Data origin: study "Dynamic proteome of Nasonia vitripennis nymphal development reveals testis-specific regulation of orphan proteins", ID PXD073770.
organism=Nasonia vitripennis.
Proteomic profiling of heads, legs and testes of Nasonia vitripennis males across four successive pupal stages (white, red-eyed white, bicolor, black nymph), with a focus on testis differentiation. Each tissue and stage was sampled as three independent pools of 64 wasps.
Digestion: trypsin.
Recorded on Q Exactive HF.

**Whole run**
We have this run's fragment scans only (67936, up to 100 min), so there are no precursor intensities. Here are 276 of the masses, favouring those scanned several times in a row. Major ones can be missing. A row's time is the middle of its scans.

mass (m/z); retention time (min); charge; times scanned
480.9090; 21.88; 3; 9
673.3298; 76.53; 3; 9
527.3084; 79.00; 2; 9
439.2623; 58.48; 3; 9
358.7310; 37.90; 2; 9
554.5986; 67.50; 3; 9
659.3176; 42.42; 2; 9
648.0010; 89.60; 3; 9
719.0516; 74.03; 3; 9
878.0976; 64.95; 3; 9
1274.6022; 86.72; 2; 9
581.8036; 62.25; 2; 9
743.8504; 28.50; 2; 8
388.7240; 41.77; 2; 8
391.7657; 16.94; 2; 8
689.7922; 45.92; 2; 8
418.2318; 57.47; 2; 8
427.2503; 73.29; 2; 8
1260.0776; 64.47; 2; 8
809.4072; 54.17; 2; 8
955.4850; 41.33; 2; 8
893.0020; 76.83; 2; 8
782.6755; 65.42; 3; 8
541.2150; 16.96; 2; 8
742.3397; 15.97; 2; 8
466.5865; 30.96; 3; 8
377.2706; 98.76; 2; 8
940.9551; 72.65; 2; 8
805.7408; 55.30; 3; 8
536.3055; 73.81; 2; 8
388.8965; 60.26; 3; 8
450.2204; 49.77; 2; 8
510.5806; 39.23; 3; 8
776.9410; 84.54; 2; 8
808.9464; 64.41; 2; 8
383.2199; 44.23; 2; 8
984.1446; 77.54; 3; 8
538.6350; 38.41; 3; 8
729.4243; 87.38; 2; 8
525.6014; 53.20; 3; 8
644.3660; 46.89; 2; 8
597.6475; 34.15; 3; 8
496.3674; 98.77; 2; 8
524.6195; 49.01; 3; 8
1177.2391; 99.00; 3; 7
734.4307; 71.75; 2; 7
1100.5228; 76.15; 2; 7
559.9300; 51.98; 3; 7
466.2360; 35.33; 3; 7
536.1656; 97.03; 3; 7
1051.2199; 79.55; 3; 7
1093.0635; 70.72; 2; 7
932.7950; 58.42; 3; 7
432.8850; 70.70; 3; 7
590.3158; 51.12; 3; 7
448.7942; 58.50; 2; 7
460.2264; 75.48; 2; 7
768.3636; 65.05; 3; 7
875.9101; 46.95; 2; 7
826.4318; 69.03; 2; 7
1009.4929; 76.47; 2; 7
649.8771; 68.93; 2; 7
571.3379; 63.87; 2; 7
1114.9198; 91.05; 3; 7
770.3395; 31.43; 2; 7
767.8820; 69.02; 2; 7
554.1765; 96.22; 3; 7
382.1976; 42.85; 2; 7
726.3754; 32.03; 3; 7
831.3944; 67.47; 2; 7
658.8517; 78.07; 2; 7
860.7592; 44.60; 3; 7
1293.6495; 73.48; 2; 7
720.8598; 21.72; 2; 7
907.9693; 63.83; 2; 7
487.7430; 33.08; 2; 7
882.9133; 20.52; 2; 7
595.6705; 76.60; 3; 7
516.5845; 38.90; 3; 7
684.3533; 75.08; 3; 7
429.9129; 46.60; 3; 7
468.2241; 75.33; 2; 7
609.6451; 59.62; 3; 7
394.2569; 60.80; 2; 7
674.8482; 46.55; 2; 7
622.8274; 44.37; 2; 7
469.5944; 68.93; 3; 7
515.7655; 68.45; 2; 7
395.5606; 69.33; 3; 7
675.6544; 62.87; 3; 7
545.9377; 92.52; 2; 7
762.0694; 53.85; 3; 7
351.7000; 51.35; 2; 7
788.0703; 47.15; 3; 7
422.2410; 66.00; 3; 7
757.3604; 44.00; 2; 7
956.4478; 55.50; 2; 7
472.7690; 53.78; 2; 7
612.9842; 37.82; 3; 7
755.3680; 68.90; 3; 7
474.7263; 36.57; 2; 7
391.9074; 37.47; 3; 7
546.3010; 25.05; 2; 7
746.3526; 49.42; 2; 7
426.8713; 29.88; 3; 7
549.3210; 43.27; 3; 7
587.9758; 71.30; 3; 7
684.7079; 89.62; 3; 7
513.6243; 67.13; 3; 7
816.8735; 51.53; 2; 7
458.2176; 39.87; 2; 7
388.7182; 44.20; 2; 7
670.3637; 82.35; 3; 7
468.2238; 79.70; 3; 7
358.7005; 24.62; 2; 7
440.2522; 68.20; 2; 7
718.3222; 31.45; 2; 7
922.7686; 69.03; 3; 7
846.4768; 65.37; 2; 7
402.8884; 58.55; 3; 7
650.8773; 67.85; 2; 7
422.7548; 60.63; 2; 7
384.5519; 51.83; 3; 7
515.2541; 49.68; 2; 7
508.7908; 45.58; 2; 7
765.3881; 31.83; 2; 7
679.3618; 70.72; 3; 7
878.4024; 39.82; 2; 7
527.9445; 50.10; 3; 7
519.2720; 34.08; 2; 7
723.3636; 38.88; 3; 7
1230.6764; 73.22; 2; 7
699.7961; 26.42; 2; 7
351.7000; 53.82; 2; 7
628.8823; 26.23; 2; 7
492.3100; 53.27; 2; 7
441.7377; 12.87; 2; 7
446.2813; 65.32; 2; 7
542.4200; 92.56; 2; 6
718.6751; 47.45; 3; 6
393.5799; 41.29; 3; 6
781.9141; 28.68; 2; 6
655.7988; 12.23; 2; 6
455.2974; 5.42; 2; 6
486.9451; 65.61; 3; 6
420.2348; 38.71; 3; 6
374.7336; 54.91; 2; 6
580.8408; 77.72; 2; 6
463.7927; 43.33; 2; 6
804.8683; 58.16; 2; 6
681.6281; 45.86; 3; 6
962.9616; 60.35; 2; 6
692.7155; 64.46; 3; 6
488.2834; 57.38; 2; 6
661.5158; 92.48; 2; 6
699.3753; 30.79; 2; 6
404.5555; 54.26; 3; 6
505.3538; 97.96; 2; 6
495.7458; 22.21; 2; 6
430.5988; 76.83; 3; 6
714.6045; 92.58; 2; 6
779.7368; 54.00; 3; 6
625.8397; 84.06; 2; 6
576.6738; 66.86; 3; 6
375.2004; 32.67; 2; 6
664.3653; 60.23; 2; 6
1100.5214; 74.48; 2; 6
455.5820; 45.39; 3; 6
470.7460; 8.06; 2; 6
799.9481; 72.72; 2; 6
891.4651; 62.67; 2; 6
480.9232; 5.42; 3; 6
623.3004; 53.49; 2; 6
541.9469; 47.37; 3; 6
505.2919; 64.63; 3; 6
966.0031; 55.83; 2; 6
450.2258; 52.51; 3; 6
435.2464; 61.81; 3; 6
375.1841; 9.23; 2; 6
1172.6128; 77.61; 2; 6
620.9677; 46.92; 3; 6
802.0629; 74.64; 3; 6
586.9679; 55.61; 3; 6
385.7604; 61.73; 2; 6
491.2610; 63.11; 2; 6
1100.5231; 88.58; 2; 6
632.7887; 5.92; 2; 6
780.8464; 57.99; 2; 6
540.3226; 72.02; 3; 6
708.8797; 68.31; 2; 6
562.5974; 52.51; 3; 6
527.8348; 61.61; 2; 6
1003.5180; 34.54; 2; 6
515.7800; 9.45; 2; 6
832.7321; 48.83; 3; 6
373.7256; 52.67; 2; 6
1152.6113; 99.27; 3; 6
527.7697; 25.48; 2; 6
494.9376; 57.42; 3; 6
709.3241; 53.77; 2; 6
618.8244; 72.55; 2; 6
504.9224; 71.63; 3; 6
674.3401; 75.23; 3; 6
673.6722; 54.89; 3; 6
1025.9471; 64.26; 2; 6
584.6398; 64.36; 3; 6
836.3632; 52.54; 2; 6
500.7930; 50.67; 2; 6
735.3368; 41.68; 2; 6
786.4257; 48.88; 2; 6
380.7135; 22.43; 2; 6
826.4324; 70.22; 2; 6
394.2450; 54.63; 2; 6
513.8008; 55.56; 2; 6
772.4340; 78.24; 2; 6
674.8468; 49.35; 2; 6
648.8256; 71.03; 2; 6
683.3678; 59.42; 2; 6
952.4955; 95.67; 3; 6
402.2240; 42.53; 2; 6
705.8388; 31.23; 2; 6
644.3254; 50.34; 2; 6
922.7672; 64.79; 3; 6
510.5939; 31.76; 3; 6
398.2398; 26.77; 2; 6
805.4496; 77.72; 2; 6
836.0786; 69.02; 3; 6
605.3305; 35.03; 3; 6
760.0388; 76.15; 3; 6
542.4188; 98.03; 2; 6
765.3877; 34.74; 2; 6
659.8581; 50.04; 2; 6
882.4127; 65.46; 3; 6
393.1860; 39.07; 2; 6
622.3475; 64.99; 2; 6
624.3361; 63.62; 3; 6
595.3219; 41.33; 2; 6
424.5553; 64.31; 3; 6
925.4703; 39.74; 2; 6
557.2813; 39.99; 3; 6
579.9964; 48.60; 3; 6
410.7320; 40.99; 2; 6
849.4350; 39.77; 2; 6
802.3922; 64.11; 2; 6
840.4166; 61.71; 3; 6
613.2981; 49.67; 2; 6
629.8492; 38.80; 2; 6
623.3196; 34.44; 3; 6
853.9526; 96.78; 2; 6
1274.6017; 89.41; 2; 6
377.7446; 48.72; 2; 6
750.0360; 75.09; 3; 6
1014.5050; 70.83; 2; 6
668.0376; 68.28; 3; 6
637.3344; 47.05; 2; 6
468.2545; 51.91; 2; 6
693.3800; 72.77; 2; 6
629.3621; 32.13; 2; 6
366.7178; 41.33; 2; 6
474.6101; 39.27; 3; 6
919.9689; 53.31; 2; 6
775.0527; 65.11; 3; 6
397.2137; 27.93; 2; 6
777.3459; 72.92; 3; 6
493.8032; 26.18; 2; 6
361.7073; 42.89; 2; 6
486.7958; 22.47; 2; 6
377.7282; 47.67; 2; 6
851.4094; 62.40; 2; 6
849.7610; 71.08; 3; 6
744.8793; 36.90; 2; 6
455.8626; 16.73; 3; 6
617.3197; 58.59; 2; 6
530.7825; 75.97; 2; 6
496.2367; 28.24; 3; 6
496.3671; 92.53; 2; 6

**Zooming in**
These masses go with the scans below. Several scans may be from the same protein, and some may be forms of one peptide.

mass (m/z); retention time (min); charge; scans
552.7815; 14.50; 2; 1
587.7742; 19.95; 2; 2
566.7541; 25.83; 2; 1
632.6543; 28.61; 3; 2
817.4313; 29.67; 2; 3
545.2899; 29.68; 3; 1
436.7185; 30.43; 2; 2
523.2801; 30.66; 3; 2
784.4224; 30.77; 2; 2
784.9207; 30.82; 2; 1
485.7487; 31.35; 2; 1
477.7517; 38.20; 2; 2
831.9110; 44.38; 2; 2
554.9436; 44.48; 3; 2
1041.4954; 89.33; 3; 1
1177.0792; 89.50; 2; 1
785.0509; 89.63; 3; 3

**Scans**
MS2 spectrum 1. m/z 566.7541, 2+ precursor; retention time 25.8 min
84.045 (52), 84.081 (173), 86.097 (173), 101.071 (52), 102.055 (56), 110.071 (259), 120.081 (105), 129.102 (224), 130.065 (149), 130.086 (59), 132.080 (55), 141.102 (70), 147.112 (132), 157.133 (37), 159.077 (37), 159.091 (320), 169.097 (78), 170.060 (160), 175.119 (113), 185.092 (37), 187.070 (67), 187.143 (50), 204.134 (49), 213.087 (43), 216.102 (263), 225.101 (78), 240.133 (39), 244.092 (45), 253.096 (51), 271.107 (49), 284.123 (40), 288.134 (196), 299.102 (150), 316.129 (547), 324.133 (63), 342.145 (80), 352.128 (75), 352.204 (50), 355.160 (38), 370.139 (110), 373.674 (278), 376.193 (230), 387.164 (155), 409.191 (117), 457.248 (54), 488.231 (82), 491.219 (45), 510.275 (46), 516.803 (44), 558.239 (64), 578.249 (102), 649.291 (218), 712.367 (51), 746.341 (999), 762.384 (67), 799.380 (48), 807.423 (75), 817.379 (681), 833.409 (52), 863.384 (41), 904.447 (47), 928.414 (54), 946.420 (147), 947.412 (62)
Match: WEAPASDGGSR
Confidence: 0.99
Alternative assignments: none close
Fragment assignments: 175.12 -> y1; 376.19 -> y4; 491.22 -> y5; 578.25 -> y6; 649.29 -> y7; 746.34 -> y8; 373.67 -> y8(2+); 817.38 -> y9; 409.19 -> y9(2+); 946.42 -> y10; 316.13 -> b2; 387.16 -> b3; 928.41 -> y10-H2O; 288.13 -> a2; 558.24 -> precursor-NH3(2+); 141.10 -> int. AP-CO; 159.08 -> int. AS; 169.10 -> int. AP; 240.13 -> int. APA; 84.05 -> immonium E-H2O; 102.06 -> immonium E; 159.09 -> immonium W

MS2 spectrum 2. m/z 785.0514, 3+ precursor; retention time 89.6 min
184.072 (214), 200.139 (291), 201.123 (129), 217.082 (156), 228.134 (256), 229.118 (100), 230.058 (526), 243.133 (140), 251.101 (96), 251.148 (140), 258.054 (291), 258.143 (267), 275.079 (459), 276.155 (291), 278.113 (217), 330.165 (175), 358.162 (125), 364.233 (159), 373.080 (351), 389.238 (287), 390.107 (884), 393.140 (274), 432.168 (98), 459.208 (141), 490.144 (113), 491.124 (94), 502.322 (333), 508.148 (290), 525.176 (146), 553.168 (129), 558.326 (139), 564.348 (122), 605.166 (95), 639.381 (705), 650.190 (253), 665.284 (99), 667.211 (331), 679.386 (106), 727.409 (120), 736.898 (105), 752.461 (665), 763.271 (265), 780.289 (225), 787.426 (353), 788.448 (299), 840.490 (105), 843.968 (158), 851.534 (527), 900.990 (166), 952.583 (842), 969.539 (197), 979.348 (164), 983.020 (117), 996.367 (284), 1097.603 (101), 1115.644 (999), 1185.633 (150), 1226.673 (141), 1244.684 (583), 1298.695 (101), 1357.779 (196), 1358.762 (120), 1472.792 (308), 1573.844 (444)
Match: C[Carbamidomethyl]NDYNITDLEYTVLHLIEK
Confidence: 0.99
Alternative assignments: none close
Fragment assignments: 276.16 -> y2; 389.24 -> y3; 502.32 -> y4; 639.38 -> y5; 752.46 -> y6; 851.53 -> y7; 952.58 -> y8; 1115.64 -> y9; 558.33 -> y9(2+); 1244.68 -> y10; 1357.78 -> y11; 679.39 -> y11(2+); 1472.79 -> y12; 736.90 -> y12(2+); 1573.84 -> y13; 787.43 -> y13(2+); 843.97 -> y14(2+); 900.99 -> y15(2+); 275.08 -> b2; 390.11 -> b3; 553.17 -> b4; 667.21 -> b5; 780.29 -> b6; 996.37 -> b8; 258.14 -> y2-H2O; 1226.67 -> y10-H2O; 258.05 -> b2-NH3; 373.08 -> b3-NH3; 650.19 -> b5-NH3; 763.27 -> b6-NH3; 979.35 -> b8-NH3; 525.18 -> a4; 200.14 -> int. NI-CO; 201.12 -> int. TV; 217.08 -> int. TD; 228.13 -> int. NI; 229.12 -> int. DL; 243.13 -> int. LE; 251.15 -> int. LH; 278.11 -> int. YN; 330.17 -> int. ITD; 358.16 -> int. DLE; 364.23 -> int. LHL; 393.14 -> int. NDY; 459.21 -> int. TDLE

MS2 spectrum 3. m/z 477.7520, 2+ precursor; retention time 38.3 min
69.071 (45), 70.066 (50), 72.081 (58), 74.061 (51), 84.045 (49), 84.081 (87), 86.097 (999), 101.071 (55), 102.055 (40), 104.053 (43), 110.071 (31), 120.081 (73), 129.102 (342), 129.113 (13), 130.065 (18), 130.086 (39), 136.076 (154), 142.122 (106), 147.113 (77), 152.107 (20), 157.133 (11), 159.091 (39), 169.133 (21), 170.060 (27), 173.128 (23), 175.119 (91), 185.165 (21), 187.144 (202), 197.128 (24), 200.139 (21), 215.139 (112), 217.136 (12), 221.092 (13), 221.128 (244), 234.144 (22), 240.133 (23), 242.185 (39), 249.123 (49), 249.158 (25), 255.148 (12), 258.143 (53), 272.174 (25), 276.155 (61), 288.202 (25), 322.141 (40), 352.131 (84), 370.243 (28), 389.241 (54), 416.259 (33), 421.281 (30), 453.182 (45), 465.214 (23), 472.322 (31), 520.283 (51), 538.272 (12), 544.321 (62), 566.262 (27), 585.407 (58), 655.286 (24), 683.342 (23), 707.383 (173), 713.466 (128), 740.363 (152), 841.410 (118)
Match: ITGYMIEK
Confidence: 0.99
Alternative assignments: none close
Fragment assignments: 147.11 -> y1; 276.16 -> y2; 389.24 -> y3; 520.28 -> y4; 683.34 -> y5; 740.36 -> y6; 841.41 -> y7; 215.14 -> b2; 566.26 -> b5; 129.10 -> y1-H2O; 130.09 -> y1-NH3; 258.14 -> y2-H2O; 197.13 -> b2-H2O; 187.14 -> a2; 538.27 -> a5; 221.09 -> int. GY; 322.14 -> int. TGY; 352.13 -> int. GYM; 453.18 -> int. TGYM; 465.21 -> int. GYMI; 74.06 -> immonium T; 84.05 -> immonium E-H2O; 84.08 -> immonium K-NH3; 86.10 -> immonium L/I; 102.06 -> immonium E; 104.05 -> immonium M; 136.08 -> immonium Y

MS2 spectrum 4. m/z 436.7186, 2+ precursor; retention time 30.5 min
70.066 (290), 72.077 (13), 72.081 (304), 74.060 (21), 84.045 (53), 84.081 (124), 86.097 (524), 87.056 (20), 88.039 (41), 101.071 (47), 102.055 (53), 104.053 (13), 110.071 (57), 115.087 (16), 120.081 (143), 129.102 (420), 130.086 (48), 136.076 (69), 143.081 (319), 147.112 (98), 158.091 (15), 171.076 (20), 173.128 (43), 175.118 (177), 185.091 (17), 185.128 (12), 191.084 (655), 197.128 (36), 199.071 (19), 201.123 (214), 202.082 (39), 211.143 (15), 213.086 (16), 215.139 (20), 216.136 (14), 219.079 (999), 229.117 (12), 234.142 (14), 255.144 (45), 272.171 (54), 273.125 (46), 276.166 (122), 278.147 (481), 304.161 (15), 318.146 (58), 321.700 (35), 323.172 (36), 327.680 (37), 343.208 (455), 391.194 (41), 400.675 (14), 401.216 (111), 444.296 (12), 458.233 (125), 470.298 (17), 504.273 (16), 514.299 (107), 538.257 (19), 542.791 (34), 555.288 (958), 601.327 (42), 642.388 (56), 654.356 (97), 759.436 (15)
Match: SMVPDAPR
Confidence: 0.99
Alternative assignments: none close
Fragment assignments: 175.12 -> y1; 272.17 -> y2; 343.21 -> y3; 458.23 -> y4; 555.29 -> y5; 278.15 -> y5(2+); 654.36 -> y6; 327.68 -> y6(2+); 219.08 -> b2; 318.15 -> b3; 158.09 -> y1-NH3; 255.14 -> y2-NH3; 538.26 -> y5-NH3; 191.08 -> a2; 185.09 -> int. PD-CO; 197.13 -> int. VP; 213.09 -> int. PD; 70.07 -> immonium P; 72.08 -> immonium V; 88.04 -> immonium D; 104.05 -> immonium M

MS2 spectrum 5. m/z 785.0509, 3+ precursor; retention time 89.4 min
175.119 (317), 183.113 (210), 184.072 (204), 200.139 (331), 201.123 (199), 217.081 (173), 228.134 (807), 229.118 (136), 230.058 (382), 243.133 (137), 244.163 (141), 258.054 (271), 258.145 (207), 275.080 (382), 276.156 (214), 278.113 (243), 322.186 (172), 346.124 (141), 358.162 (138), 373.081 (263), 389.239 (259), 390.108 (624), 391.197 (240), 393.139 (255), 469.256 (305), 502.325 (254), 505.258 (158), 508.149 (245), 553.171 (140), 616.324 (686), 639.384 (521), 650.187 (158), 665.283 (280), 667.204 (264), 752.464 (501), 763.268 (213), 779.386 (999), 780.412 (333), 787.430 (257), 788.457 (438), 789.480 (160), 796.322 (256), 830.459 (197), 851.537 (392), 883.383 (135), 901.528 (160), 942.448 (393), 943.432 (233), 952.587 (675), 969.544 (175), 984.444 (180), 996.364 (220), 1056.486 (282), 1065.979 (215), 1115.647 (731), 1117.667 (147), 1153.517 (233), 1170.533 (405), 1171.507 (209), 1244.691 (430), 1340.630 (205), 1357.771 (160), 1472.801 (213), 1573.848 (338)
The same precursor as scan 2 and at about the same time. The peaks in common include that scan's y7, y8, y9, y10, y11, y12, y13 and y13(2+).
Match: C[Carbamidomethyl]NDYNITDLEYTVLHLIEK
Confidence: 0.99
Alternative assignments: none close
Fragment assignments: 276.16 -> y2; 389.24 -> y3; 502.33 -> y4; 639.38 -> y5; 752.46 -> y6; 851.54 -> y7; 952.59 -> y8; 1115.65 -> y9; 1244.69 -> y10; 1357.77 -> y11; 1472.80 -> y12; 1573.85 -> y13; 787.43 -> y13(2+); 275.08 -> b2; 390.11 -> b3; 553.17 -> b4; 996.36 -> b8; 258.15 -> y2-H2O; 258.05 -> b2-NH3; 373.08 -> b3-NH3; 650.19 -> b5-NH3; 763.27 -> b6-NH3; 183.11 -> int. TV-H2O; 200.14 -> int. NI-CO; 201.12 -> int. TV; 217.08 -> int. TD; 228.13 -> int. NI; 229.12 -> int. DL; 243.13 -> int. LE; 278.11 -> int. YN; 358.16 -> int. DLE; 391.20 -> int. YNI; 393.14 -> int. NDY

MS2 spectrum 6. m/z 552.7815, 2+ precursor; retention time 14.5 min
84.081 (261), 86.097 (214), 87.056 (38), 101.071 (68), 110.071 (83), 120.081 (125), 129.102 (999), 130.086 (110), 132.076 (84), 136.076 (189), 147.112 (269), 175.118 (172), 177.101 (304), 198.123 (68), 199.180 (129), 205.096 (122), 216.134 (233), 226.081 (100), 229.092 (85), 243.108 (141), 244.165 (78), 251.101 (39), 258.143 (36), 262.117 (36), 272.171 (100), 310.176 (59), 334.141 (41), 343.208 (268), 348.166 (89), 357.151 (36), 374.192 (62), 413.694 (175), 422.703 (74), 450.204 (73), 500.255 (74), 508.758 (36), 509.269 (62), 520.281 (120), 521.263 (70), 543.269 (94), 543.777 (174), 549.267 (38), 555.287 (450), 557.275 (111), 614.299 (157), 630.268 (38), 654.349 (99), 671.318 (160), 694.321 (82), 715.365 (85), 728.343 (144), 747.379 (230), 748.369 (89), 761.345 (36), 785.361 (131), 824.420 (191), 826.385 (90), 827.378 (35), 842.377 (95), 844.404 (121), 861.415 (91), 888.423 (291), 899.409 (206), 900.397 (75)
Match: SKSM[Oxidation]VPDAPR via the M+1 peak
Confidence: 0.99
Alternative assignments: none close
Fragment assignments: 175.12 -> y1; 272.17 -> y2; 343.21 -> y3; 555.29 -> y5; 654.35 -> y6; 888.42 -> y8; 508.76 -> y9(2+); 216.13 -> b2; 450.20 -> b4; 549.27 -> b5; 761.35 -> b7; 824.42 -> y8-CH4SO; 198.12 -> b2-H2O; 520.28 -> precursor-CH4SO(2+); 543.27 -> precursor-H2O(2+); 334.14 -> int. SM[Oxidation]V; 84.08 -> immonium K-NH3

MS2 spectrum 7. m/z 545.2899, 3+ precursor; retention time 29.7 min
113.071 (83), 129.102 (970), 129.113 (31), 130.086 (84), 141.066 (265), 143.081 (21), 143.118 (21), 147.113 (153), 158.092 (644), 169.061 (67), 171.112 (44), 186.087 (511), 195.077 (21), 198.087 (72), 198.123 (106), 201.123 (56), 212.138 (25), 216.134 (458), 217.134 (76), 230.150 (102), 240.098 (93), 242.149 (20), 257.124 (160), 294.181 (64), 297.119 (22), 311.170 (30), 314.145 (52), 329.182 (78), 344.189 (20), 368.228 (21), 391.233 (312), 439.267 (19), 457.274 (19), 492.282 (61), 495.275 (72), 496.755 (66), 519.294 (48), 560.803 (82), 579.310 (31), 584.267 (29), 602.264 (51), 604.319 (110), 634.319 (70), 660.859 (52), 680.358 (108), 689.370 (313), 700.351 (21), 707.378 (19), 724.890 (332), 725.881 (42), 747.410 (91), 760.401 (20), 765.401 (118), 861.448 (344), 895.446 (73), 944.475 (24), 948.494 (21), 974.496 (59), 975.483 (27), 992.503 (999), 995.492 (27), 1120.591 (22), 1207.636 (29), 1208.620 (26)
Match: NAAGLSKPSQTSTPFK
Confidence: 0.99
Alternative assignments: none close
Fragment assignments: 147.11 -> y1; 294.18 -> y2; 391.23 -> y3; 492.28 -> y4; 579.31 -> y5; 680.36 -> y6; 895.45 -> y8; 992.50 -> y9; 496.76 -> y9(2+); 1120.59 -> y10; 560.80 -> y10(2+); 1207.64 -> y11; 604.32 -> y11(2+); 660.86 -> y12(2+); 689.37 -> y13(2+); 724.89 -> y14(2+); 760.40 -> y15(2+); 186.09 -> b2; 257.12 -> b3; 314.15 -> b4; 129.10 -> y1-H2O; 130.09 -> y1-NH3; 974.50 -> y9-H2O; 975.48 -> y9-NH3; 169.06 -> b2-NH3; 240.10 -> b3-NH3; 297.12 -> b4-NH3; 158.09 -> a2; 143.08 -> int. AA; 143.12 -> int. GL-CO; 171.11 -> int. GL; 198.12 -> int. SK-H2O; 201.12 -> int. LS; 216.13 -> int. SK; 242.15 -> int. AGL; 329.18 -> int. AGLS
Likely also present: TKNLDQMLK (2+, m/z 545.80): 230.15 -> b2; 457.27 -> b4; 519.29 -> y4; 634.32 -> y5; 747.41 -> y6; 861.45 -> y7

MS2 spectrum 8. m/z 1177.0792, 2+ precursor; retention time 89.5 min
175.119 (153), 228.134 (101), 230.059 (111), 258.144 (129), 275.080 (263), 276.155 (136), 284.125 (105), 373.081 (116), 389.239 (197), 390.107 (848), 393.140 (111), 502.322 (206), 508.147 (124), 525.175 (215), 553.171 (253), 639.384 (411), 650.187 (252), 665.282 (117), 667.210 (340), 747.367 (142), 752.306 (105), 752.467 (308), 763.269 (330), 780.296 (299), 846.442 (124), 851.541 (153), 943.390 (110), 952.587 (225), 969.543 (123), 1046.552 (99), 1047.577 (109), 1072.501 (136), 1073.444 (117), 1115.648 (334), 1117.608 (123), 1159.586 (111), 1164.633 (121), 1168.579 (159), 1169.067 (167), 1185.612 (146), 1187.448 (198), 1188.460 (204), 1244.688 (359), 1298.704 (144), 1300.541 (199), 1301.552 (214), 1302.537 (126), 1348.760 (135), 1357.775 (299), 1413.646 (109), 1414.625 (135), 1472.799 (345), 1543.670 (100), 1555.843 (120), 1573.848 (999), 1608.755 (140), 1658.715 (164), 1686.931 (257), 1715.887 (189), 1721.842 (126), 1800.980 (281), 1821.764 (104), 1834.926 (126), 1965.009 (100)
The same neutral mass as scan 2, in a different charge state and at about the same time. Recurring here: scan 2's y6, y7, y8, y9, y10, y11, y12 and y13.
Match: C[Carbamidomethyl]NDYNITDLEYTVLHLIEK
Confidence: 0.90
Alternative assignments: none close
Fragment assignments: 276.16 -> y2; 389.24 -> y3; 502.32 -> y4; 639.38 -> y5; 752.47 -> y6; 851.54 -> y7; 952.59 -> y8; 1115.65 -> y9; 1244.69 -> y10; 1357.78 -> y11; 1472.80 -> y12; 1573.85 -> y13; 1686.93 -> y14; 1800.98 -> y15; 275.08 -> b2; 390.11 -> b3; 553.17 -> b4; 667.21 -> b5; 780.30 -> b6; 258.14 -> y2-H2O; 1555.84 -> y13-H2O; 373.08 -> b3-NH3; 650.19 -> b5-NH3; 763.27 -> b6-NH3; 525.18 -> a4; 752.31 -> a6; 228.13 -> int. NI; 393.14 -> int. NDY

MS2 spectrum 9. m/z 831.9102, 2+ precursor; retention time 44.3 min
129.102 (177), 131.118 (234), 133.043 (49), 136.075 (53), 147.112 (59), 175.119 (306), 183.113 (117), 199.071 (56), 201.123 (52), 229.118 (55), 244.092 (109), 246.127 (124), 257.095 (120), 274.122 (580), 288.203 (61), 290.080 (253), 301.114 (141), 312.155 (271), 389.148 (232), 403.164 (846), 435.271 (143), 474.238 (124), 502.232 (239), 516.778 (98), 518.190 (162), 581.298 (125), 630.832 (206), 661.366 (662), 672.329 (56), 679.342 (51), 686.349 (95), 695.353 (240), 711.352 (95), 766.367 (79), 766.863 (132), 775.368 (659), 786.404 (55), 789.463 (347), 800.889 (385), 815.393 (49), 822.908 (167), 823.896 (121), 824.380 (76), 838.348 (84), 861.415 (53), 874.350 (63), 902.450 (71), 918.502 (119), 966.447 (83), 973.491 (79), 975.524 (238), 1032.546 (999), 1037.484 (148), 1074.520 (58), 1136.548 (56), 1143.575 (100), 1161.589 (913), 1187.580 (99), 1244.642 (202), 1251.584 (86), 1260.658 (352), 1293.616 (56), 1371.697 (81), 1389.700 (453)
Match: IC[Carbamidomethyl]EVEGGEKPEFLR
Confidence: 0.99
Alternative assignments: none close
Fragment assignments: 175.12 -> y1; 288.20 -> y2; 435.27 -> y3; 661.37 -> y5; 789.46 -> y6; 918.50 -> y7; 975.52 -> y8; 1032.55 -> y9; 516.78 -> y9(2+); 1161.59 -> y10; 581.30 -> y10(2+); 1260.66 -> y11; 630.83 -> y11(2+); 1389.70 -> y12; 695.35 -> y12(2+); 775.37 -> y13(2+); 274.12 -> b2; 403.16 -> b3; 502.23 -> b4; 1143.58 -> y10-H2O; 1371.70 -> y12-H2O; 686.35 -> y12-H2O(2+); 766.37 -> y13-H2O(2+); 766.86 -> y13-NH3(2+); 246.13 -> a2; 474.24 -> a4; 822.91 -> precursor-H2O(2+); 201.12 -> int. EV-CO; 229.12 -> int. EV; 290.08 -> int. C[Carbamidomethyl]E; 389.15 -> int. C[Carbamidomethyl]EV; 518.19 -> int. C[Carbamidomethyl]EVE; 133.04 -> immonium C(cam)
Likely also present: DQGIDVAKDAM[Oxidation]AMQR (2+, m/z 832.89): 244.09 -> b2; 301.11 -> b3; 838.35 -> y7; 966.45 -> y8; 1037.48 -> y9; 1136.55 -> y10; 1251.58 -> y11

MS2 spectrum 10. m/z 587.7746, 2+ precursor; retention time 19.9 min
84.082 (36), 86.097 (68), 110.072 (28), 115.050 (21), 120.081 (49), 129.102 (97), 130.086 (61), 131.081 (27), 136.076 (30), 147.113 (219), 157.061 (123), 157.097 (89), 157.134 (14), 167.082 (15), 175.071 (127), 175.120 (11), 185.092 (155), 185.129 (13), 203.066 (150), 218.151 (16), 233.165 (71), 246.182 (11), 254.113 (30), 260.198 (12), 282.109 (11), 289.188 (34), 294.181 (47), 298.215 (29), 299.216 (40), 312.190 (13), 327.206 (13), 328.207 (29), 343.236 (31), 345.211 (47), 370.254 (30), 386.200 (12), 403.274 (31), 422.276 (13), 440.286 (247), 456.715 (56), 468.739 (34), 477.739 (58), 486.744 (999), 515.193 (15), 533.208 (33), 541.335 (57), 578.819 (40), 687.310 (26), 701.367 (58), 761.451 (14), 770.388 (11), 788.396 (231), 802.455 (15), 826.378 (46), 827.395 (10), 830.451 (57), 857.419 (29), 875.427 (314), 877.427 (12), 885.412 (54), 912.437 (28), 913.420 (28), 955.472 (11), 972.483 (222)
Match: SDPSSC[Carbamidomethyl]TPPVK
Confidence: 0.99
Alternative assignments: none close
Fragment assignments: 147.11 -> y1; 246.18 -> y2; 343.24 -> y3; 440.29 -> y4; 541.34 -> y5; 701.37 -> y6; 788.40 -> y7; 875.43 -> y8; 972.48 -> y9; 486.74 -> y9(2+); 203.07 -> b2; 129.10 -> y1-H2O; 130.09 -> y1-NH3; 422.28 -> y4-H2O; 770.39 -> y7-H2O; 857.42 -> y8-H2O; 477.74 -> y9-H2O(2+); 282.11 -> b3-H2O; 175.07 -> a2; 157.10 -> int. PS-CO; 167.08 -> int. PS-H2O; 185.09 -> int. PS; 294.18 -> int. PPV; 84.08 -> immonium K-NH3

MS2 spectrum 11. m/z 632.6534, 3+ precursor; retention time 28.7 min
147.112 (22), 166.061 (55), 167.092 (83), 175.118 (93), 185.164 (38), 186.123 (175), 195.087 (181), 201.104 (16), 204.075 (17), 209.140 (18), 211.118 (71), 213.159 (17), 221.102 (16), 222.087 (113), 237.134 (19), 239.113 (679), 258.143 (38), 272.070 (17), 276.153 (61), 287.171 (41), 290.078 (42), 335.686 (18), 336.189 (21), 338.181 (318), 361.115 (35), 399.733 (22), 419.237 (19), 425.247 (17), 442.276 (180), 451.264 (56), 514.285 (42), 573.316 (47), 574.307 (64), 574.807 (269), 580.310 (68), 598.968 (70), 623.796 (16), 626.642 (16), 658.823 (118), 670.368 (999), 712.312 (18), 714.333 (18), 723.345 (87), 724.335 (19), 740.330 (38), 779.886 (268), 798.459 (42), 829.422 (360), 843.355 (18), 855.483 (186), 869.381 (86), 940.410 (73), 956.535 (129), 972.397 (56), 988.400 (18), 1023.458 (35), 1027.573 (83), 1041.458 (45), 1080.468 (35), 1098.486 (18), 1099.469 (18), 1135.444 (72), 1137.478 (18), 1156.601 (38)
Match: THVLEC[Carbamidomethyl]EATGKPMPVAR
Confidence: 0.99
Alternative assignments: none close
Fragment assignments: 175.12 -> y1; 442.28 -> y4; 573.32 -> y5; 670.37 -> y6; 335.69 -> y6(2+); 798.46 -> y7; 399.73 -> y7(2+); 855.48 -> y8; 956.54 -> y9; 1027.57 -> y10; 514.29 -> y10(2+); 1156.60 -> y11; 658.82 -> y12(2+); 723.35 -> y13(2+); 779.89 -> y14(2+); 829.42 -> y15(2+); 598.97 -> y16(3+); 239.11 -> b2; 338.18 -> b3; 451.26 -> b4; 580.31 -> b5; 740.33 -> b6; 869.38 -> b7; 940.41 -> b8; 1041.46 -> b9; 1098.49 -> b10; 425.25 -> y4-NH3; 714.33 -> y13-H2O(2+); 221.10 -> b2-H2O; 1023.46 -> b9-H2O; 1080.47 -> b10-H2O; 211.12 -> a2; 626.64 -> precursor-H2O(3+); 185.16 -> int. VL-CO; 186.12 -> int. GK; 209.14 -> int. HV-CO; 213.16 -> int. VL; 237.13 -> int. HV; 272.07 -> int. EC[Carbamidomethyl]-H2O; 287.17 -> int. TGK; 290.08 -> int. EC[Carbamidomethyl]; 361.12 -> int. C[Carbamidomethyl]EA

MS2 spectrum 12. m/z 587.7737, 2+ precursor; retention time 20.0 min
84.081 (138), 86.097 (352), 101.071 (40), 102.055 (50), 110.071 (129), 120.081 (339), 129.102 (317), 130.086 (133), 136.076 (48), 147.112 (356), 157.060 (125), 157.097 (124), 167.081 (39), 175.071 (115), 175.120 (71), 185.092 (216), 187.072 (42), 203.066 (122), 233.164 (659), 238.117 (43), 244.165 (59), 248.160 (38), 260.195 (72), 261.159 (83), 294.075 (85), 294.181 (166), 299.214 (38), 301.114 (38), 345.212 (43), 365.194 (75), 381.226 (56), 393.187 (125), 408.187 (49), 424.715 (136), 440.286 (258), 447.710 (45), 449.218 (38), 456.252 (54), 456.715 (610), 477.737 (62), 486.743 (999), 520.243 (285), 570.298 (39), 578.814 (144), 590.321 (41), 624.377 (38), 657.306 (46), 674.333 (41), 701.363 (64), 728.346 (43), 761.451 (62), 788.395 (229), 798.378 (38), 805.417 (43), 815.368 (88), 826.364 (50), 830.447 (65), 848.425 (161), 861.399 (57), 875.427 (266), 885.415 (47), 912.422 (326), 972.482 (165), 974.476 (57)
Same precursor as scan 10 and at about the same time. Recurring here: scan 10's b2, y1, y4, y6, y7, y8, y9 and y9(2+).
Match: SDPSSC[Carbamidomethyl]TPPVK
Confidence: 0.99
Alternative assignments: none close
Fragment assignments: 147.11 -> y1; 440.29 -> y4; 701.36 -> y6; 788.40 -> y7; 875.43 -> y8; 972.48 -> y9; 486.74 -> y9(2+); 203.07 -> b2; 129.10 -> y1-H2O; 130.09 -> y1-NH3; 477.74 -> y9-H2O(2+); 175.07 -> a2; 294.18 -> int. PPV; 84.08 -> immonium K-NH3

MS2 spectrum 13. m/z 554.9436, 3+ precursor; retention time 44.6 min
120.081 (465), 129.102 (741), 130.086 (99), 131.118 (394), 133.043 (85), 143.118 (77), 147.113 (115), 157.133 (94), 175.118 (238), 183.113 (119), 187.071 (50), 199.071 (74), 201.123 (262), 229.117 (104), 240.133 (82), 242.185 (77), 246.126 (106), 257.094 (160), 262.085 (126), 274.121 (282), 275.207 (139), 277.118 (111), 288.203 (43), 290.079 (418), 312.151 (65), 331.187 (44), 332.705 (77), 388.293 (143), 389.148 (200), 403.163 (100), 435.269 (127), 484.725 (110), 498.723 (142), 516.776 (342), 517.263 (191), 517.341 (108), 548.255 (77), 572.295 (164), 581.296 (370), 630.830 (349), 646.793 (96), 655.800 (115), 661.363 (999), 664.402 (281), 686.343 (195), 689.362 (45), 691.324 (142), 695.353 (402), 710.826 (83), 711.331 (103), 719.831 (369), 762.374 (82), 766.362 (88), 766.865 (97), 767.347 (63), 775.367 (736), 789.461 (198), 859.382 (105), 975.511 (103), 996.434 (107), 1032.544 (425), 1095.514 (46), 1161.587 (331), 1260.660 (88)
Same neutral mass as scan 9, in a different charge state and at about the same time. The peaks in common include scan 9's y9, y9(2+), y10, y10(2+), y11, y11(2+), y12(2+) and y13(2+).
Match: IC[Carbamidomethyl]EVEGGEKPEFLR
Confidence: 0.99
Alternative assignments: none close
Fragment assignments: 175.12 -> y1; 288.20 -> y2; 435.27 -> y3; 661.36 -> y5; 331.19 -> y5(2+); 789.46 -> y6; 1032.54 -> y9; 516.78 -> y9(2+); 1161.59 -> y10; 581.30 -> y10(2+); 1260.66 -> y11; 630.83 -> y11(2+); 695.35 -> y12(2+); 775.37 -> y13(2+); 274.12 -> b2; 403.16 -> b3; 572.30 -> y10-H2O(2+); 686.34 -> y12-H2O(2+); 766.36 -> y13-H2O(2+); 246.13 -> a2; 187.07 -> int. EG; 201.12 -> int. EV-CO; 229.12 -> int. EV; 262.09 -> int. C[Carbamidomethyl]E-CO; 277.12 -> int. EF; 290.08 -> int. C[Carbamidomethyl]E; 389.15 -> int. C[Carbamidomethyl]EV; 120.08 -> immonium F; 133.04 -> immonium C(cam); 766.87 -> y13-H2O(2+)+i

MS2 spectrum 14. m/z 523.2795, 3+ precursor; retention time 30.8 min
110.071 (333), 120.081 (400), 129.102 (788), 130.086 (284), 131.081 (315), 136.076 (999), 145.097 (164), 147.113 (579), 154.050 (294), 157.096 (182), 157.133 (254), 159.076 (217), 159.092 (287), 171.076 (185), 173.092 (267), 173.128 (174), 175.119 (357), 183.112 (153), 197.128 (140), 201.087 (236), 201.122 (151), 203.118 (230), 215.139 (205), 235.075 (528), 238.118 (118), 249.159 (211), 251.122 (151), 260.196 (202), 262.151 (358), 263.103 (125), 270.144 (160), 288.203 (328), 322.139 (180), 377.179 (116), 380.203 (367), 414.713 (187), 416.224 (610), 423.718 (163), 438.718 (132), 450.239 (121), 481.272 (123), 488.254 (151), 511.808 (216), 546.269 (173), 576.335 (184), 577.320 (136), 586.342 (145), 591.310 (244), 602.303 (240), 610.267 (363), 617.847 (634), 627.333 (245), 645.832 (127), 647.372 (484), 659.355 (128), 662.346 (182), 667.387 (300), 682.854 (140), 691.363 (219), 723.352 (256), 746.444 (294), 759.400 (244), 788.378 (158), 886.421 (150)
Match: SM[Oxidation]VPDAPRNPQVIK
Confidence: 0.90
Alternative assignments: none close
Fragment assignments: 147.11 -> y1; 260.20 -> y2; 511.81 -> y9(2+); 617.85 -> y11(2+); 667.39 -> y12(2+); 235.08 -> b2; 129.10 -> y1-H2O; 130.09 -> y1-NH3; 171.08 -> b2-CH4SO; 270.14 -> b3-CH4SO
Likely also present: SAYLC[Carbamidomethyl]GVM[Oxidation]K (2+, m/z 522.75): 159.08 -> b2; 322.14 -> b3; 450.24 -> y4; 610.27 -> y5; 723.35 -> y6; 886.42 -> y7

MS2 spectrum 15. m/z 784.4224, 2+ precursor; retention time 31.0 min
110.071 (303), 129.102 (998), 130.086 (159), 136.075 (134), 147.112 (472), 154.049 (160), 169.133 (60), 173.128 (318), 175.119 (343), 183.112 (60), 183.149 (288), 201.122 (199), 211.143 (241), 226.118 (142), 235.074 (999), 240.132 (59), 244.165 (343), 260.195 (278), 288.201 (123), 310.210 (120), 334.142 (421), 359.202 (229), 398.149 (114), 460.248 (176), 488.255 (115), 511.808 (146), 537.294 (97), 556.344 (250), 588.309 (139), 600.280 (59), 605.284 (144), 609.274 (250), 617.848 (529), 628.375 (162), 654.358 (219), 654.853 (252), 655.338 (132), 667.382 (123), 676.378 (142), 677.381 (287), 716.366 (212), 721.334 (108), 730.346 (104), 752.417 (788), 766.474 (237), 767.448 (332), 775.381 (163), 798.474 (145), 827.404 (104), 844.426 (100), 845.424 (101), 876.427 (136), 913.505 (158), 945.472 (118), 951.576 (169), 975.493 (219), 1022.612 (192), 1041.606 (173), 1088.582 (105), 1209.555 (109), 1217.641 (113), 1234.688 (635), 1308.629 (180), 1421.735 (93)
The same neutral mass as scan 14, at another charge and at about the same time. The peaks in common include scan 14's b2, y1, y2, y9(2+), y11(2+) and y12(2+).
Match: SM[Oxidation]VPDAPRNPQVIK
Confidence: 0.90
Alternative assignments: none close
Fragment assignments: 147.11 -> y1; 260.20 -> y2; 951.58 -> y8; 1022.61 -> y9; 511.81 -> y9(2+); 1234.69 -> y11; 617.85 -> y11(2+); 667.38 -> y12(2+); 235.07 -> b2; 334.14 -> b3; 1209.56 -> b11; 605.28 -> b11(2+); 1308.63 -> b12; 1421.74 -> b13; 129.10 -> y1-H2O; 130.09 -> y1-NH3; 1217.64 -> y11-NH3; 752.42 -> precursor-CH4SO(2+)

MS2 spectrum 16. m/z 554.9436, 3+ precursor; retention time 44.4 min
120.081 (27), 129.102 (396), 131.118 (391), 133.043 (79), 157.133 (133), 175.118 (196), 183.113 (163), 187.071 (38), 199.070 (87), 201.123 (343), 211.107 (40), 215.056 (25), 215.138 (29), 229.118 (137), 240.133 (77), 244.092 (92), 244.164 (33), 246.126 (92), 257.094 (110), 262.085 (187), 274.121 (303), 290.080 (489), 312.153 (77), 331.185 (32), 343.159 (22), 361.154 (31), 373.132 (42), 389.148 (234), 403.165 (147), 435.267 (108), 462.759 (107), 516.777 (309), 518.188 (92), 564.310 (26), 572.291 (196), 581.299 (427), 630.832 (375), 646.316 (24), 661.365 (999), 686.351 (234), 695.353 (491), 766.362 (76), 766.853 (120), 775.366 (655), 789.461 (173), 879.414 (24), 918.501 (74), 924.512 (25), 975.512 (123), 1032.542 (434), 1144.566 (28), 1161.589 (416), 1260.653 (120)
The same precursor as scan 13 and at about the same time. The peaks in common include that scan's y9, y9(2+), y10, y10(2+), y11, y11(2+), y12(2+) and y13(2+).
Match: IC[Carbamidomethyl]EVEGGEKPEFLR
Confidence: 0.99
Alternative assignments: none close
Fragment assignments: 175.12 -> y1; 435.27 -> y3; 564.31 -> y4; 661.37 -> y5; 331.19 -> y5(2+); 789.46 -> y6; 918.50 -> y7; 975.51 -> y8; 1032.54 -> y9; 516.78 -> y9(2+); 1161.59 -> y10; 581.30 -> y10(2+); 1260.65 -> y11; 630.83 -> y11(2+); 695.35 -> y12(2+); 775.37 -> y13(2+); 274.12 -> b2; 403.17 -> b3; 1144.57 -> y10-NH3; 572.29 -> y10-H2O(2+); 686.35 -> y12-H2O(2+); 766.36 -> y13-H2O(2+); 766.85 -> y13-NH3(2+); 246.13 -> a2; 187.07 -> int. EG; 201.12 -> int. EV-CO; 211.11 -> int. EV-H2O; 229.12 -> int. EV; 244.09 -> int. EGG; 262.09 -> int. C[Carbamidomethyl]E-CO; 290.08 -> int. C[Carbamidomethyl]E; 343.16 -> int. VEGG; 373.13 -> int. EGGE; 389.15 -> int. C[Carbamidomethyl]EV; 518.19 -> int. C[Carbamidomethyl]EVE; 120.08 -> immonium F; 133.04 -> immonium C(cam)

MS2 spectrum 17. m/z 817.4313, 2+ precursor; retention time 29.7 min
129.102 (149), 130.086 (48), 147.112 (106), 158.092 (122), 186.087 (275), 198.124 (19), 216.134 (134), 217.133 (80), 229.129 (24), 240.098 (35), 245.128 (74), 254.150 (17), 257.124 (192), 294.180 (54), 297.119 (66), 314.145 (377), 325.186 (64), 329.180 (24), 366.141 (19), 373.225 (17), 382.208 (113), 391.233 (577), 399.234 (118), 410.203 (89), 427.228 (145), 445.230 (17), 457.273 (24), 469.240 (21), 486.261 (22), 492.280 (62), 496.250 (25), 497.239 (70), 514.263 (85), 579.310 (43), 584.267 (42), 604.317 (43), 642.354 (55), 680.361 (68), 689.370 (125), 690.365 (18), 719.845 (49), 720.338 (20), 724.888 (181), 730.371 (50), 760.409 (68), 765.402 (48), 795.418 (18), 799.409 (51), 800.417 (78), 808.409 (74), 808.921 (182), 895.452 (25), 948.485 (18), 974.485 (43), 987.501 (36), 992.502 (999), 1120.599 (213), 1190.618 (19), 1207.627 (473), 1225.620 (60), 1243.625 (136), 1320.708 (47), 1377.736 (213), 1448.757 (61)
The same neutral mass as scan 7, in a different charge state and at about the same time. Recurring here: scan 7's y8, y9, y10, y11, y11(2+), y13(2+), y14(2+) and y15(2+).
Match: NAAGLSKPSQTSTPFK
Confidence: 0.99
Alternative assignments: none close
Fragment assignments: 147.11 -> y1; 294.18 -> y2; 391.23 -> y3; 492.28 -> y4; 579.31 -> y5; 680.36 -> y6; 895.45 -> y8; 992.50 -> y9; 1120.60 -> y10; 1207.63 -> y11; 604.32 -> y11(2+); 1320.71 -> y12; 1377.74 -> y13; 689.37 -> y13(2+); 1448.76 -> y14; 724.89 -> y14(2+); 760.41 -> y15(2+); 186.09 -> b2; 257.12 -> b3; 314.15 -> b4; 427.23 -> b5; 514.26 -> b6; 642.35 -> b7; 1243.63 -> b13; 129.10 -> y1-H2O; 130.09 -> y1-NH3; 373.23 -> y3-H2O; 974.49 -> y9-H2O; 240.10 -> b3-NH3; 297.12 -> b4-NH3; 410.20 -> b5-NH3; 496.25 -> b6-H2O; 497.24 -> b6-NH3; 469.24 -> b10-NH3(2+); 1225.62 -> b13-H2O; 158.09 -> a2; 229.13 -> a3; 399.23 -> a5; 808.92 -> precursor-NH3(2+); 198.12 -> int. SK-H2O; 216.13 -> int. SK; 217.13 -> int. PF-CO; 245.13 -> int. PF; 329.18 -> int. AGLS

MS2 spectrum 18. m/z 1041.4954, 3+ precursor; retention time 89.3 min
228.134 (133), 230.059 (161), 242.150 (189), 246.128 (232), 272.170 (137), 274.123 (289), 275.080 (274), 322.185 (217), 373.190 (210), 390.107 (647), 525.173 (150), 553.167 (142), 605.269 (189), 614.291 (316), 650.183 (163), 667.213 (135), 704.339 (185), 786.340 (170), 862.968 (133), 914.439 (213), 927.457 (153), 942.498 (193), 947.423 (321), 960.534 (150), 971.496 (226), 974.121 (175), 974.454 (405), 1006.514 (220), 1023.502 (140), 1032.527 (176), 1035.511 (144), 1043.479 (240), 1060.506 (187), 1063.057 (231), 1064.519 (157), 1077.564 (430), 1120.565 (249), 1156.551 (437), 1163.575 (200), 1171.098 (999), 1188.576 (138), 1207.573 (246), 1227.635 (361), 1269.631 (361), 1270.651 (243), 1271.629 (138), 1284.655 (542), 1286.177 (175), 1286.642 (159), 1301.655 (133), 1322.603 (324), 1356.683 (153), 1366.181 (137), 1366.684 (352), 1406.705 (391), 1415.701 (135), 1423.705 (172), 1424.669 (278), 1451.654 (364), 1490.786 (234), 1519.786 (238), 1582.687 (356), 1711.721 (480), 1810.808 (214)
Match: C[Carbamidomethyl]NDYNITDLEYTVLHLIEKGDYEFR via the M+2 peak
Confidence: 0.99
Alternative assignments: none close
Fragment assignments: 322.19 -> y2; 614.29 -> y4; 786.34 -> y6; 914.44 -> y7; 1043.48 -> y8; 1156.55 -> y9; 1269.63 -> y10; 1406.71 -> y11; 1519.79 -> y12; 1006.51 -> y16(2+); 1063.06 -> y17(2+); 1120.57 -> y18(2+); 1171.10 -> y19(2+); 1227.64 -> y20(2+); 1284.66 -> y21(2+); 1366.18 -> y22(2+); 1423.71 -> y23(2+); 275.08 -> b2; 390.11 -> b3; 553.17 -> b4; 667.21 -> b5; 650.18 -> b5-NH3; 974.45 -> b16-NH3(2+); 525.17 -> a4; 228.13 -> int. NI; 1366.68 -> y22(2+)+i

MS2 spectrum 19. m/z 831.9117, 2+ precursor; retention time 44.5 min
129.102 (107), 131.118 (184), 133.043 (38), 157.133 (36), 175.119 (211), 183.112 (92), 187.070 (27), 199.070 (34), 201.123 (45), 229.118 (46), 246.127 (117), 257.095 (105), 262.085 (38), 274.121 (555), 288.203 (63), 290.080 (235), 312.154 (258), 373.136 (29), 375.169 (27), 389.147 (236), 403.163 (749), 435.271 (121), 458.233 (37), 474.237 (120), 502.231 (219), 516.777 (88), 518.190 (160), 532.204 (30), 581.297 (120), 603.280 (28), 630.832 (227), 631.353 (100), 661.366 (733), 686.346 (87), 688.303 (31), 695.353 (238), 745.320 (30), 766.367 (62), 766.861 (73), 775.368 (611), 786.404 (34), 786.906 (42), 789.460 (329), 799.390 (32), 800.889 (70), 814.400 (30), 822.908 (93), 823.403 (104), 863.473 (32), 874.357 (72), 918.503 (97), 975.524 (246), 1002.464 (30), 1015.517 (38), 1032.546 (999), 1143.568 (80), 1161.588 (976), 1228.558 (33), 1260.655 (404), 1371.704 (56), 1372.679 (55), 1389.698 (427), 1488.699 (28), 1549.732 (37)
Same neutral mass as scan 13, in a different charge state and at about the same time. Recurring here: scan 13's y9, y9(2+), y10, y10(2+), y11, y11(2+), y12(2+) and y13(2+).
Match: IC[Carbamidomethyl]EVEGGEKPEFLR
Confidence: 0.99
Alternative assignments: none close
Fragment assignments: 175.12 -> y1; 288.20 -> y2; 435.27 -> y3; 661.37 -> y5; 789.46 -> y6; 918.50 -> y7; 975.52 -> y8; 1032.55 -> y9; 516.78 -> y9(2+); 1161.59 -> y10; 581.30 -> y10(2+); 1260.66 -> y11; 630.83 -> y11(2+); 1389.70 -> y12; 695.35 -> y12(2+); 1549.73 -> y13; 775.37 -> y13(2+); 274.12 -> b2; 403.16 -> b3; 502.23 -> b4; 688.30 -> b6; 745.32 -> b7; 874.36 -> b8; 1228.56 -> b11; 1488.70 -> b13; 1015.52 -> y9-NH3; 1143.57 -> y10-H2O; 1372.68 -> y12-NH3; 686.35 -> y12-H2O(2+); 766.37 -> y13-H2O(2+); 766.86 -> y13-NH3(2+); 246.13 -> a2; 375.17 -> a3; 474.24 -> a4; 822.91 -> precursor-H2O(2+); 823.40 -> precursor-NH3(2+); 187.07 -> int. EG; 201.12 -> int. EV-CO; 229.12 -> int. EV; 262.09 -> int. C[Carbamidomethyl]E-CO; 290.08 -> int. C[Carbamidomethyl]E; 373.14 -> int. EGGE; 389.15 -> int. C[Carbamidomethyl]EV; 518.19 -> int. C[Carbamidomethyl]EVE; 133.04 -> immonium C(cam)

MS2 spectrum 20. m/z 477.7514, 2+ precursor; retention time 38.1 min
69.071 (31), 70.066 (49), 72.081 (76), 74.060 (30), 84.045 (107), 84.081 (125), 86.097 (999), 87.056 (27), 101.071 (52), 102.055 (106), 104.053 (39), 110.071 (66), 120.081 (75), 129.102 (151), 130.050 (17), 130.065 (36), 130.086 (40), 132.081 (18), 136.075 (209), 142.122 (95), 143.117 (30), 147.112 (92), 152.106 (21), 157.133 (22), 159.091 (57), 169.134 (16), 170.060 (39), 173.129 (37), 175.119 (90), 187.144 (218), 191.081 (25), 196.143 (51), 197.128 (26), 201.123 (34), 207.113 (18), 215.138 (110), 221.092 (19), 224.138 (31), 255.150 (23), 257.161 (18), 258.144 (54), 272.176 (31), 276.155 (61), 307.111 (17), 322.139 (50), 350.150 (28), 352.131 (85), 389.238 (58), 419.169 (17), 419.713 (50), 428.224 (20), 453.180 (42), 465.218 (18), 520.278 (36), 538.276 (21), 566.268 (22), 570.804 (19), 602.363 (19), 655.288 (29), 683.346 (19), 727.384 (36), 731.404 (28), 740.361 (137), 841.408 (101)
The same precursor as scan 3 and at about the same time. Recurring here: scan 3's b5, y1, y2, y3, y4, y5, y6 and y7.
Match: ITGYMIEK
Confidence: 0.99
Alternative assignments: none close
Fragment assignments: 147.11 -> y1; 276.16 -> y2; 389.24 -> y3; 520.28 -> y4; 683.35 -> y5; 740.36 -> y6; 841.41 -> y7; 215.14 -> b2; 566.27 -> b5; 129.10 -> y1-H2O; 130.09 -> y1-NH3; 258.14 -> y2-H2O; 197.13 -> b2-H2O; 187.14 -> a2; 221.09 -> int. GY; 322.14 -> int. TGY; 352.13 -> int. GYM; 453.18 -> int. TGYM; 465.22 -> int. GYMI; 74.06 -> immonium T; 84.05 -> immonium E-H2O; 84.08 -> immonium K-NH3; 86.10 -> immonium L/I; 102.06 -> immonium E; 104.05 -> immonium M; 136.08 -> immonium Y

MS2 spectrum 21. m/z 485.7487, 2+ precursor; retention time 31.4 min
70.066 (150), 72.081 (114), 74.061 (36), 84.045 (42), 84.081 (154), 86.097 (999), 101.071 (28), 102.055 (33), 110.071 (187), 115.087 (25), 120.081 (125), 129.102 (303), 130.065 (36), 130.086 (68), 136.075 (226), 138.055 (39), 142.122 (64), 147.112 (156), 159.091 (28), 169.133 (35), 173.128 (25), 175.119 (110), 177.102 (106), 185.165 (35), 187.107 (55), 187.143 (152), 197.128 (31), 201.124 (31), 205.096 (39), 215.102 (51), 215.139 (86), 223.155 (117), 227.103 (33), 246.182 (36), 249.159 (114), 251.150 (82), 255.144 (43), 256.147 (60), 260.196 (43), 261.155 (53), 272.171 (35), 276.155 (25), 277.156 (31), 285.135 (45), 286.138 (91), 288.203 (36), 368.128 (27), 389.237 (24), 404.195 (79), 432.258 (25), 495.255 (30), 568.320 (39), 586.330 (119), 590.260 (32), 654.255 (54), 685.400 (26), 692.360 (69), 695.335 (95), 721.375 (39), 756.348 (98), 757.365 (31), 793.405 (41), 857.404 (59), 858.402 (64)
Relative to scan 3, the neutral mass is about 15.99 Da heavier. Recurring here: that scan's b2, y1, y2 and y3. Shifted by that mass: that scan's y6 to 756.35, y7 to 857.40.
Match: ITGYM[Oxidation]IEK
Confidence: 0.99
Alternative assignments: none close
Fragment assignments: 147.11 -> y1; 276.16 -> y2; 389.24 -> y3; 756.35 -> y6; 857.40 -> y7; 215.14 -> b2; 695.34 -> b6; 129.10 -> y1-H2O; 130.09 -> y1-NH3; 692.36 -> y6-CH4SO; 793.41 -> y7-CH4SO; 197.13 -> b2-H2O; 187.14 -> a2; 368.13 -> int. GYM[Oxidation]; 74.06 -> immonium T; 84.05 -> immonium E-H2O; 84.08 -> immonium K-NH3; 86.10 -> immonium L/I; 102.06 -> immonium E; 136.08 -> immonium Y; 858.40 -> y7+i

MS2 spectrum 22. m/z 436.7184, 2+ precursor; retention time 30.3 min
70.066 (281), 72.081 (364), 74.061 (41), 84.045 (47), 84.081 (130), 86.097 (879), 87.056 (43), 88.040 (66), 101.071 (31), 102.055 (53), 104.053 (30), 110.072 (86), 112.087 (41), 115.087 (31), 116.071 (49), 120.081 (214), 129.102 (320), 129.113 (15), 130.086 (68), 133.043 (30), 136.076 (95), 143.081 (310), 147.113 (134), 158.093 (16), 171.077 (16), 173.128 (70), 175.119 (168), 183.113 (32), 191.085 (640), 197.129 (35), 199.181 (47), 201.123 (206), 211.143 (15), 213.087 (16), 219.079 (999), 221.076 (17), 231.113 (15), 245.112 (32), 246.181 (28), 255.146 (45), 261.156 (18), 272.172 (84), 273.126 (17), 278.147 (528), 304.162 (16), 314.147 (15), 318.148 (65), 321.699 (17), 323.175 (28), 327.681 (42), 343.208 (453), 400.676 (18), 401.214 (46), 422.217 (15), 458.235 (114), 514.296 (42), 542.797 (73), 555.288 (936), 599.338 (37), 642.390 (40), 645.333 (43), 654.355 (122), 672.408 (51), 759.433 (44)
The same precursor as scan 4 and at about the same time. The peaks in common include that scan's y1, y2, y3, y4, y5, y5(2+), y6 and y6(2+).
Match: SMVPDAPR
Confidence: 0.99
Alternative assignments: none close
Fragment assignments: 175.12 -> y1; 272.17 -> y2; 343.21 -> y3; 458.24 -> y4; 555.29 -> y5; 278.15 -> y5(2+); 654.36 -> y6; 327.68 -> y6(2+); 219.08 -> b2; 318.15 -> b3; 158.09 -> y1-NH3; 255.15 -> y2-NH3; 191.09 -> a2; 197.13 -> int. VP; 213.09 -> int. PD; 70.07 -> immonium P; 72.08 -> immonium V; 88.04 -> immonium D; 104.05 -> immonium M; 112.09 -> immonium R-NH3; 129.11 -> immonium R

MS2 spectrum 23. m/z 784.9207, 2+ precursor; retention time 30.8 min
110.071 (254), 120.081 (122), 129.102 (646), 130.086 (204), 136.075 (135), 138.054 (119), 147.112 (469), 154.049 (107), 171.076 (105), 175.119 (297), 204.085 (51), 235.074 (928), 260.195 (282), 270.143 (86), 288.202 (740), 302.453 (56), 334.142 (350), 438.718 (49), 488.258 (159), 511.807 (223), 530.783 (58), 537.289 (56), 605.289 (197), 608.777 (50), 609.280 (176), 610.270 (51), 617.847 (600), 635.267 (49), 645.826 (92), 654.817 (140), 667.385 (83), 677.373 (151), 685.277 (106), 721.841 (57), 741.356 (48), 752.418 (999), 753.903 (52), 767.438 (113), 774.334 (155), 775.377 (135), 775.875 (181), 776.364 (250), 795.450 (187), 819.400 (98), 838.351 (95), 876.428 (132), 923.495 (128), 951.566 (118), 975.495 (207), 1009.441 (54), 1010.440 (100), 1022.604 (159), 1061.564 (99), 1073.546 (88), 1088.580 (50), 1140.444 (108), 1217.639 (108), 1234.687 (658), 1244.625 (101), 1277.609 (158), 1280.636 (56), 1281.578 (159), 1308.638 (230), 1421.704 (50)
Match: SM[Oxidation]VPDAPRNPQVIK via the M+1 peak
Confidence: 0.99
Alternative assignments: none close
Fragment assignments: 147.11 -> y1; 260.20 -> y2; 951.57 -> y8; 1022.60 -> y9; 511.81 -> y9(2+); 1234.69 -> y11; 617.85 -> y11(2+); 667.39 -> y12(2+); 235.07 -> b2; 334.14 -> b3; 605.29 -> b11(2+); 1308.64 -> b12; 654.82 -> b12(2+); 1421.70 -> b13; 129.10 -> y1-H2O; 130.09 -> y1-NH3; 171.08 -> b2-CH4SO; 270.14 -> b3-CH4SO; 1280.64 -> a12; 752.42 -> precursor-CH4SO(2+)

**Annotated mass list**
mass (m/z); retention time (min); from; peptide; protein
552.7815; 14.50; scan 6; SKSM[Oxidation]VPDAPR via the M+1 peak; non-specific serine/threonine protein kinase (A0A7M7T6N7)
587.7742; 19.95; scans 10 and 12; SDPSSC[Carbamidomethyl]TPPVK; non-specific serine/threonine protein kinase (A0A7M7T6N7)
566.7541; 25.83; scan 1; WEAPASDGGSR; non-specific serine/threonine protein kinase (A0A7M7T6N7)
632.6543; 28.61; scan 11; THVLEC[Carbamidomethyl]EATGKPMPVAR; non-specific serine/threonine protein kinase (A0A7M7T6N7)
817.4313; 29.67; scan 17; NAAGLSKPSQTSTPFK; non-specific serine/threonine protein kinase (A0A7M7T6N7)
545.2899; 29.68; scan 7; NAAGLSKPSQTSTPFK; non-specific serine/threonine protein kinase (A0A7M7T6N7)
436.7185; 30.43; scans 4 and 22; SMVPDAPR; non-specific serine/threonine protein kinase (A0A7M7T6N7)
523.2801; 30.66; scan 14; SM[Oxidation]VPDAPRNPQVIK; non-specific serine/threonine protein kinase (A0A7M7T6N7)
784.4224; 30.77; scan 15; SM[Oxidation]VPDAPRNPQVIK; non-specific serine/threonine protein kinase (A0A7M7T6N7)
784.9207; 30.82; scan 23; SM[Oxidation]VPDAPRNPQVIK via the M+1 peak; non-specific serine/threonine protein kinase (A0A7M7T6N7)
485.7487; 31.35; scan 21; ITGYM[Oxidation]IEK; non-specific serine/threonine protein kinase (A0A7M7T6N7)
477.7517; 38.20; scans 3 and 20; ITGYMIEK; non-specific serine/threonine protein kinase (A0A7M7T6N7)
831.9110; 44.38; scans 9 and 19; IC[Carbamidomethyl]EVEGGEKPEFLR; non-specific serine/threonine protein kinase (A0A7M7T6N7)
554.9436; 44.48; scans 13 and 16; IC[Carbamidomethyl]EVEGGEKPEFLR; non-specific serine/threonine protein kinase (A0A7M7T6N7)
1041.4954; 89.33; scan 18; C[Carbamidomethyl]NDYNITDLEYTVLHLIEKGDYEFR via the M+2 peak; non-specific serine/threonine protein kinase (A0A7M7T6N7)
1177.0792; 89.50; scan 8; C[Carbamidomethyl]NDYNITDLEYTVLHLIEK; non-specific serine/threonine protein kinase (A0A7M7T6N7)
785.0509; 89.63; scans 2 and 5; C[Carbamidomethyl]NDYNITDLEYTVLHLIEK; non-specific serine/threonine protein kinase (A0A7M7T6N7)

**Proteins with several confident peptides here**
- Scans 1, 2, 3, 4, 5, 6, 7, 8, 9, 10, 11, 12, 13, 14, 15, 16, 17, 18, 19, 20, 21, 22 and 23: 11 peptides of non-specific serine/threonine protein kinase (A0A7M7T6N7). These scans cover residues 7587-7602, 7605-7620, 7630-7648, 7659-7683, 7693-7717 and 7730-7746 of its 9453 residues.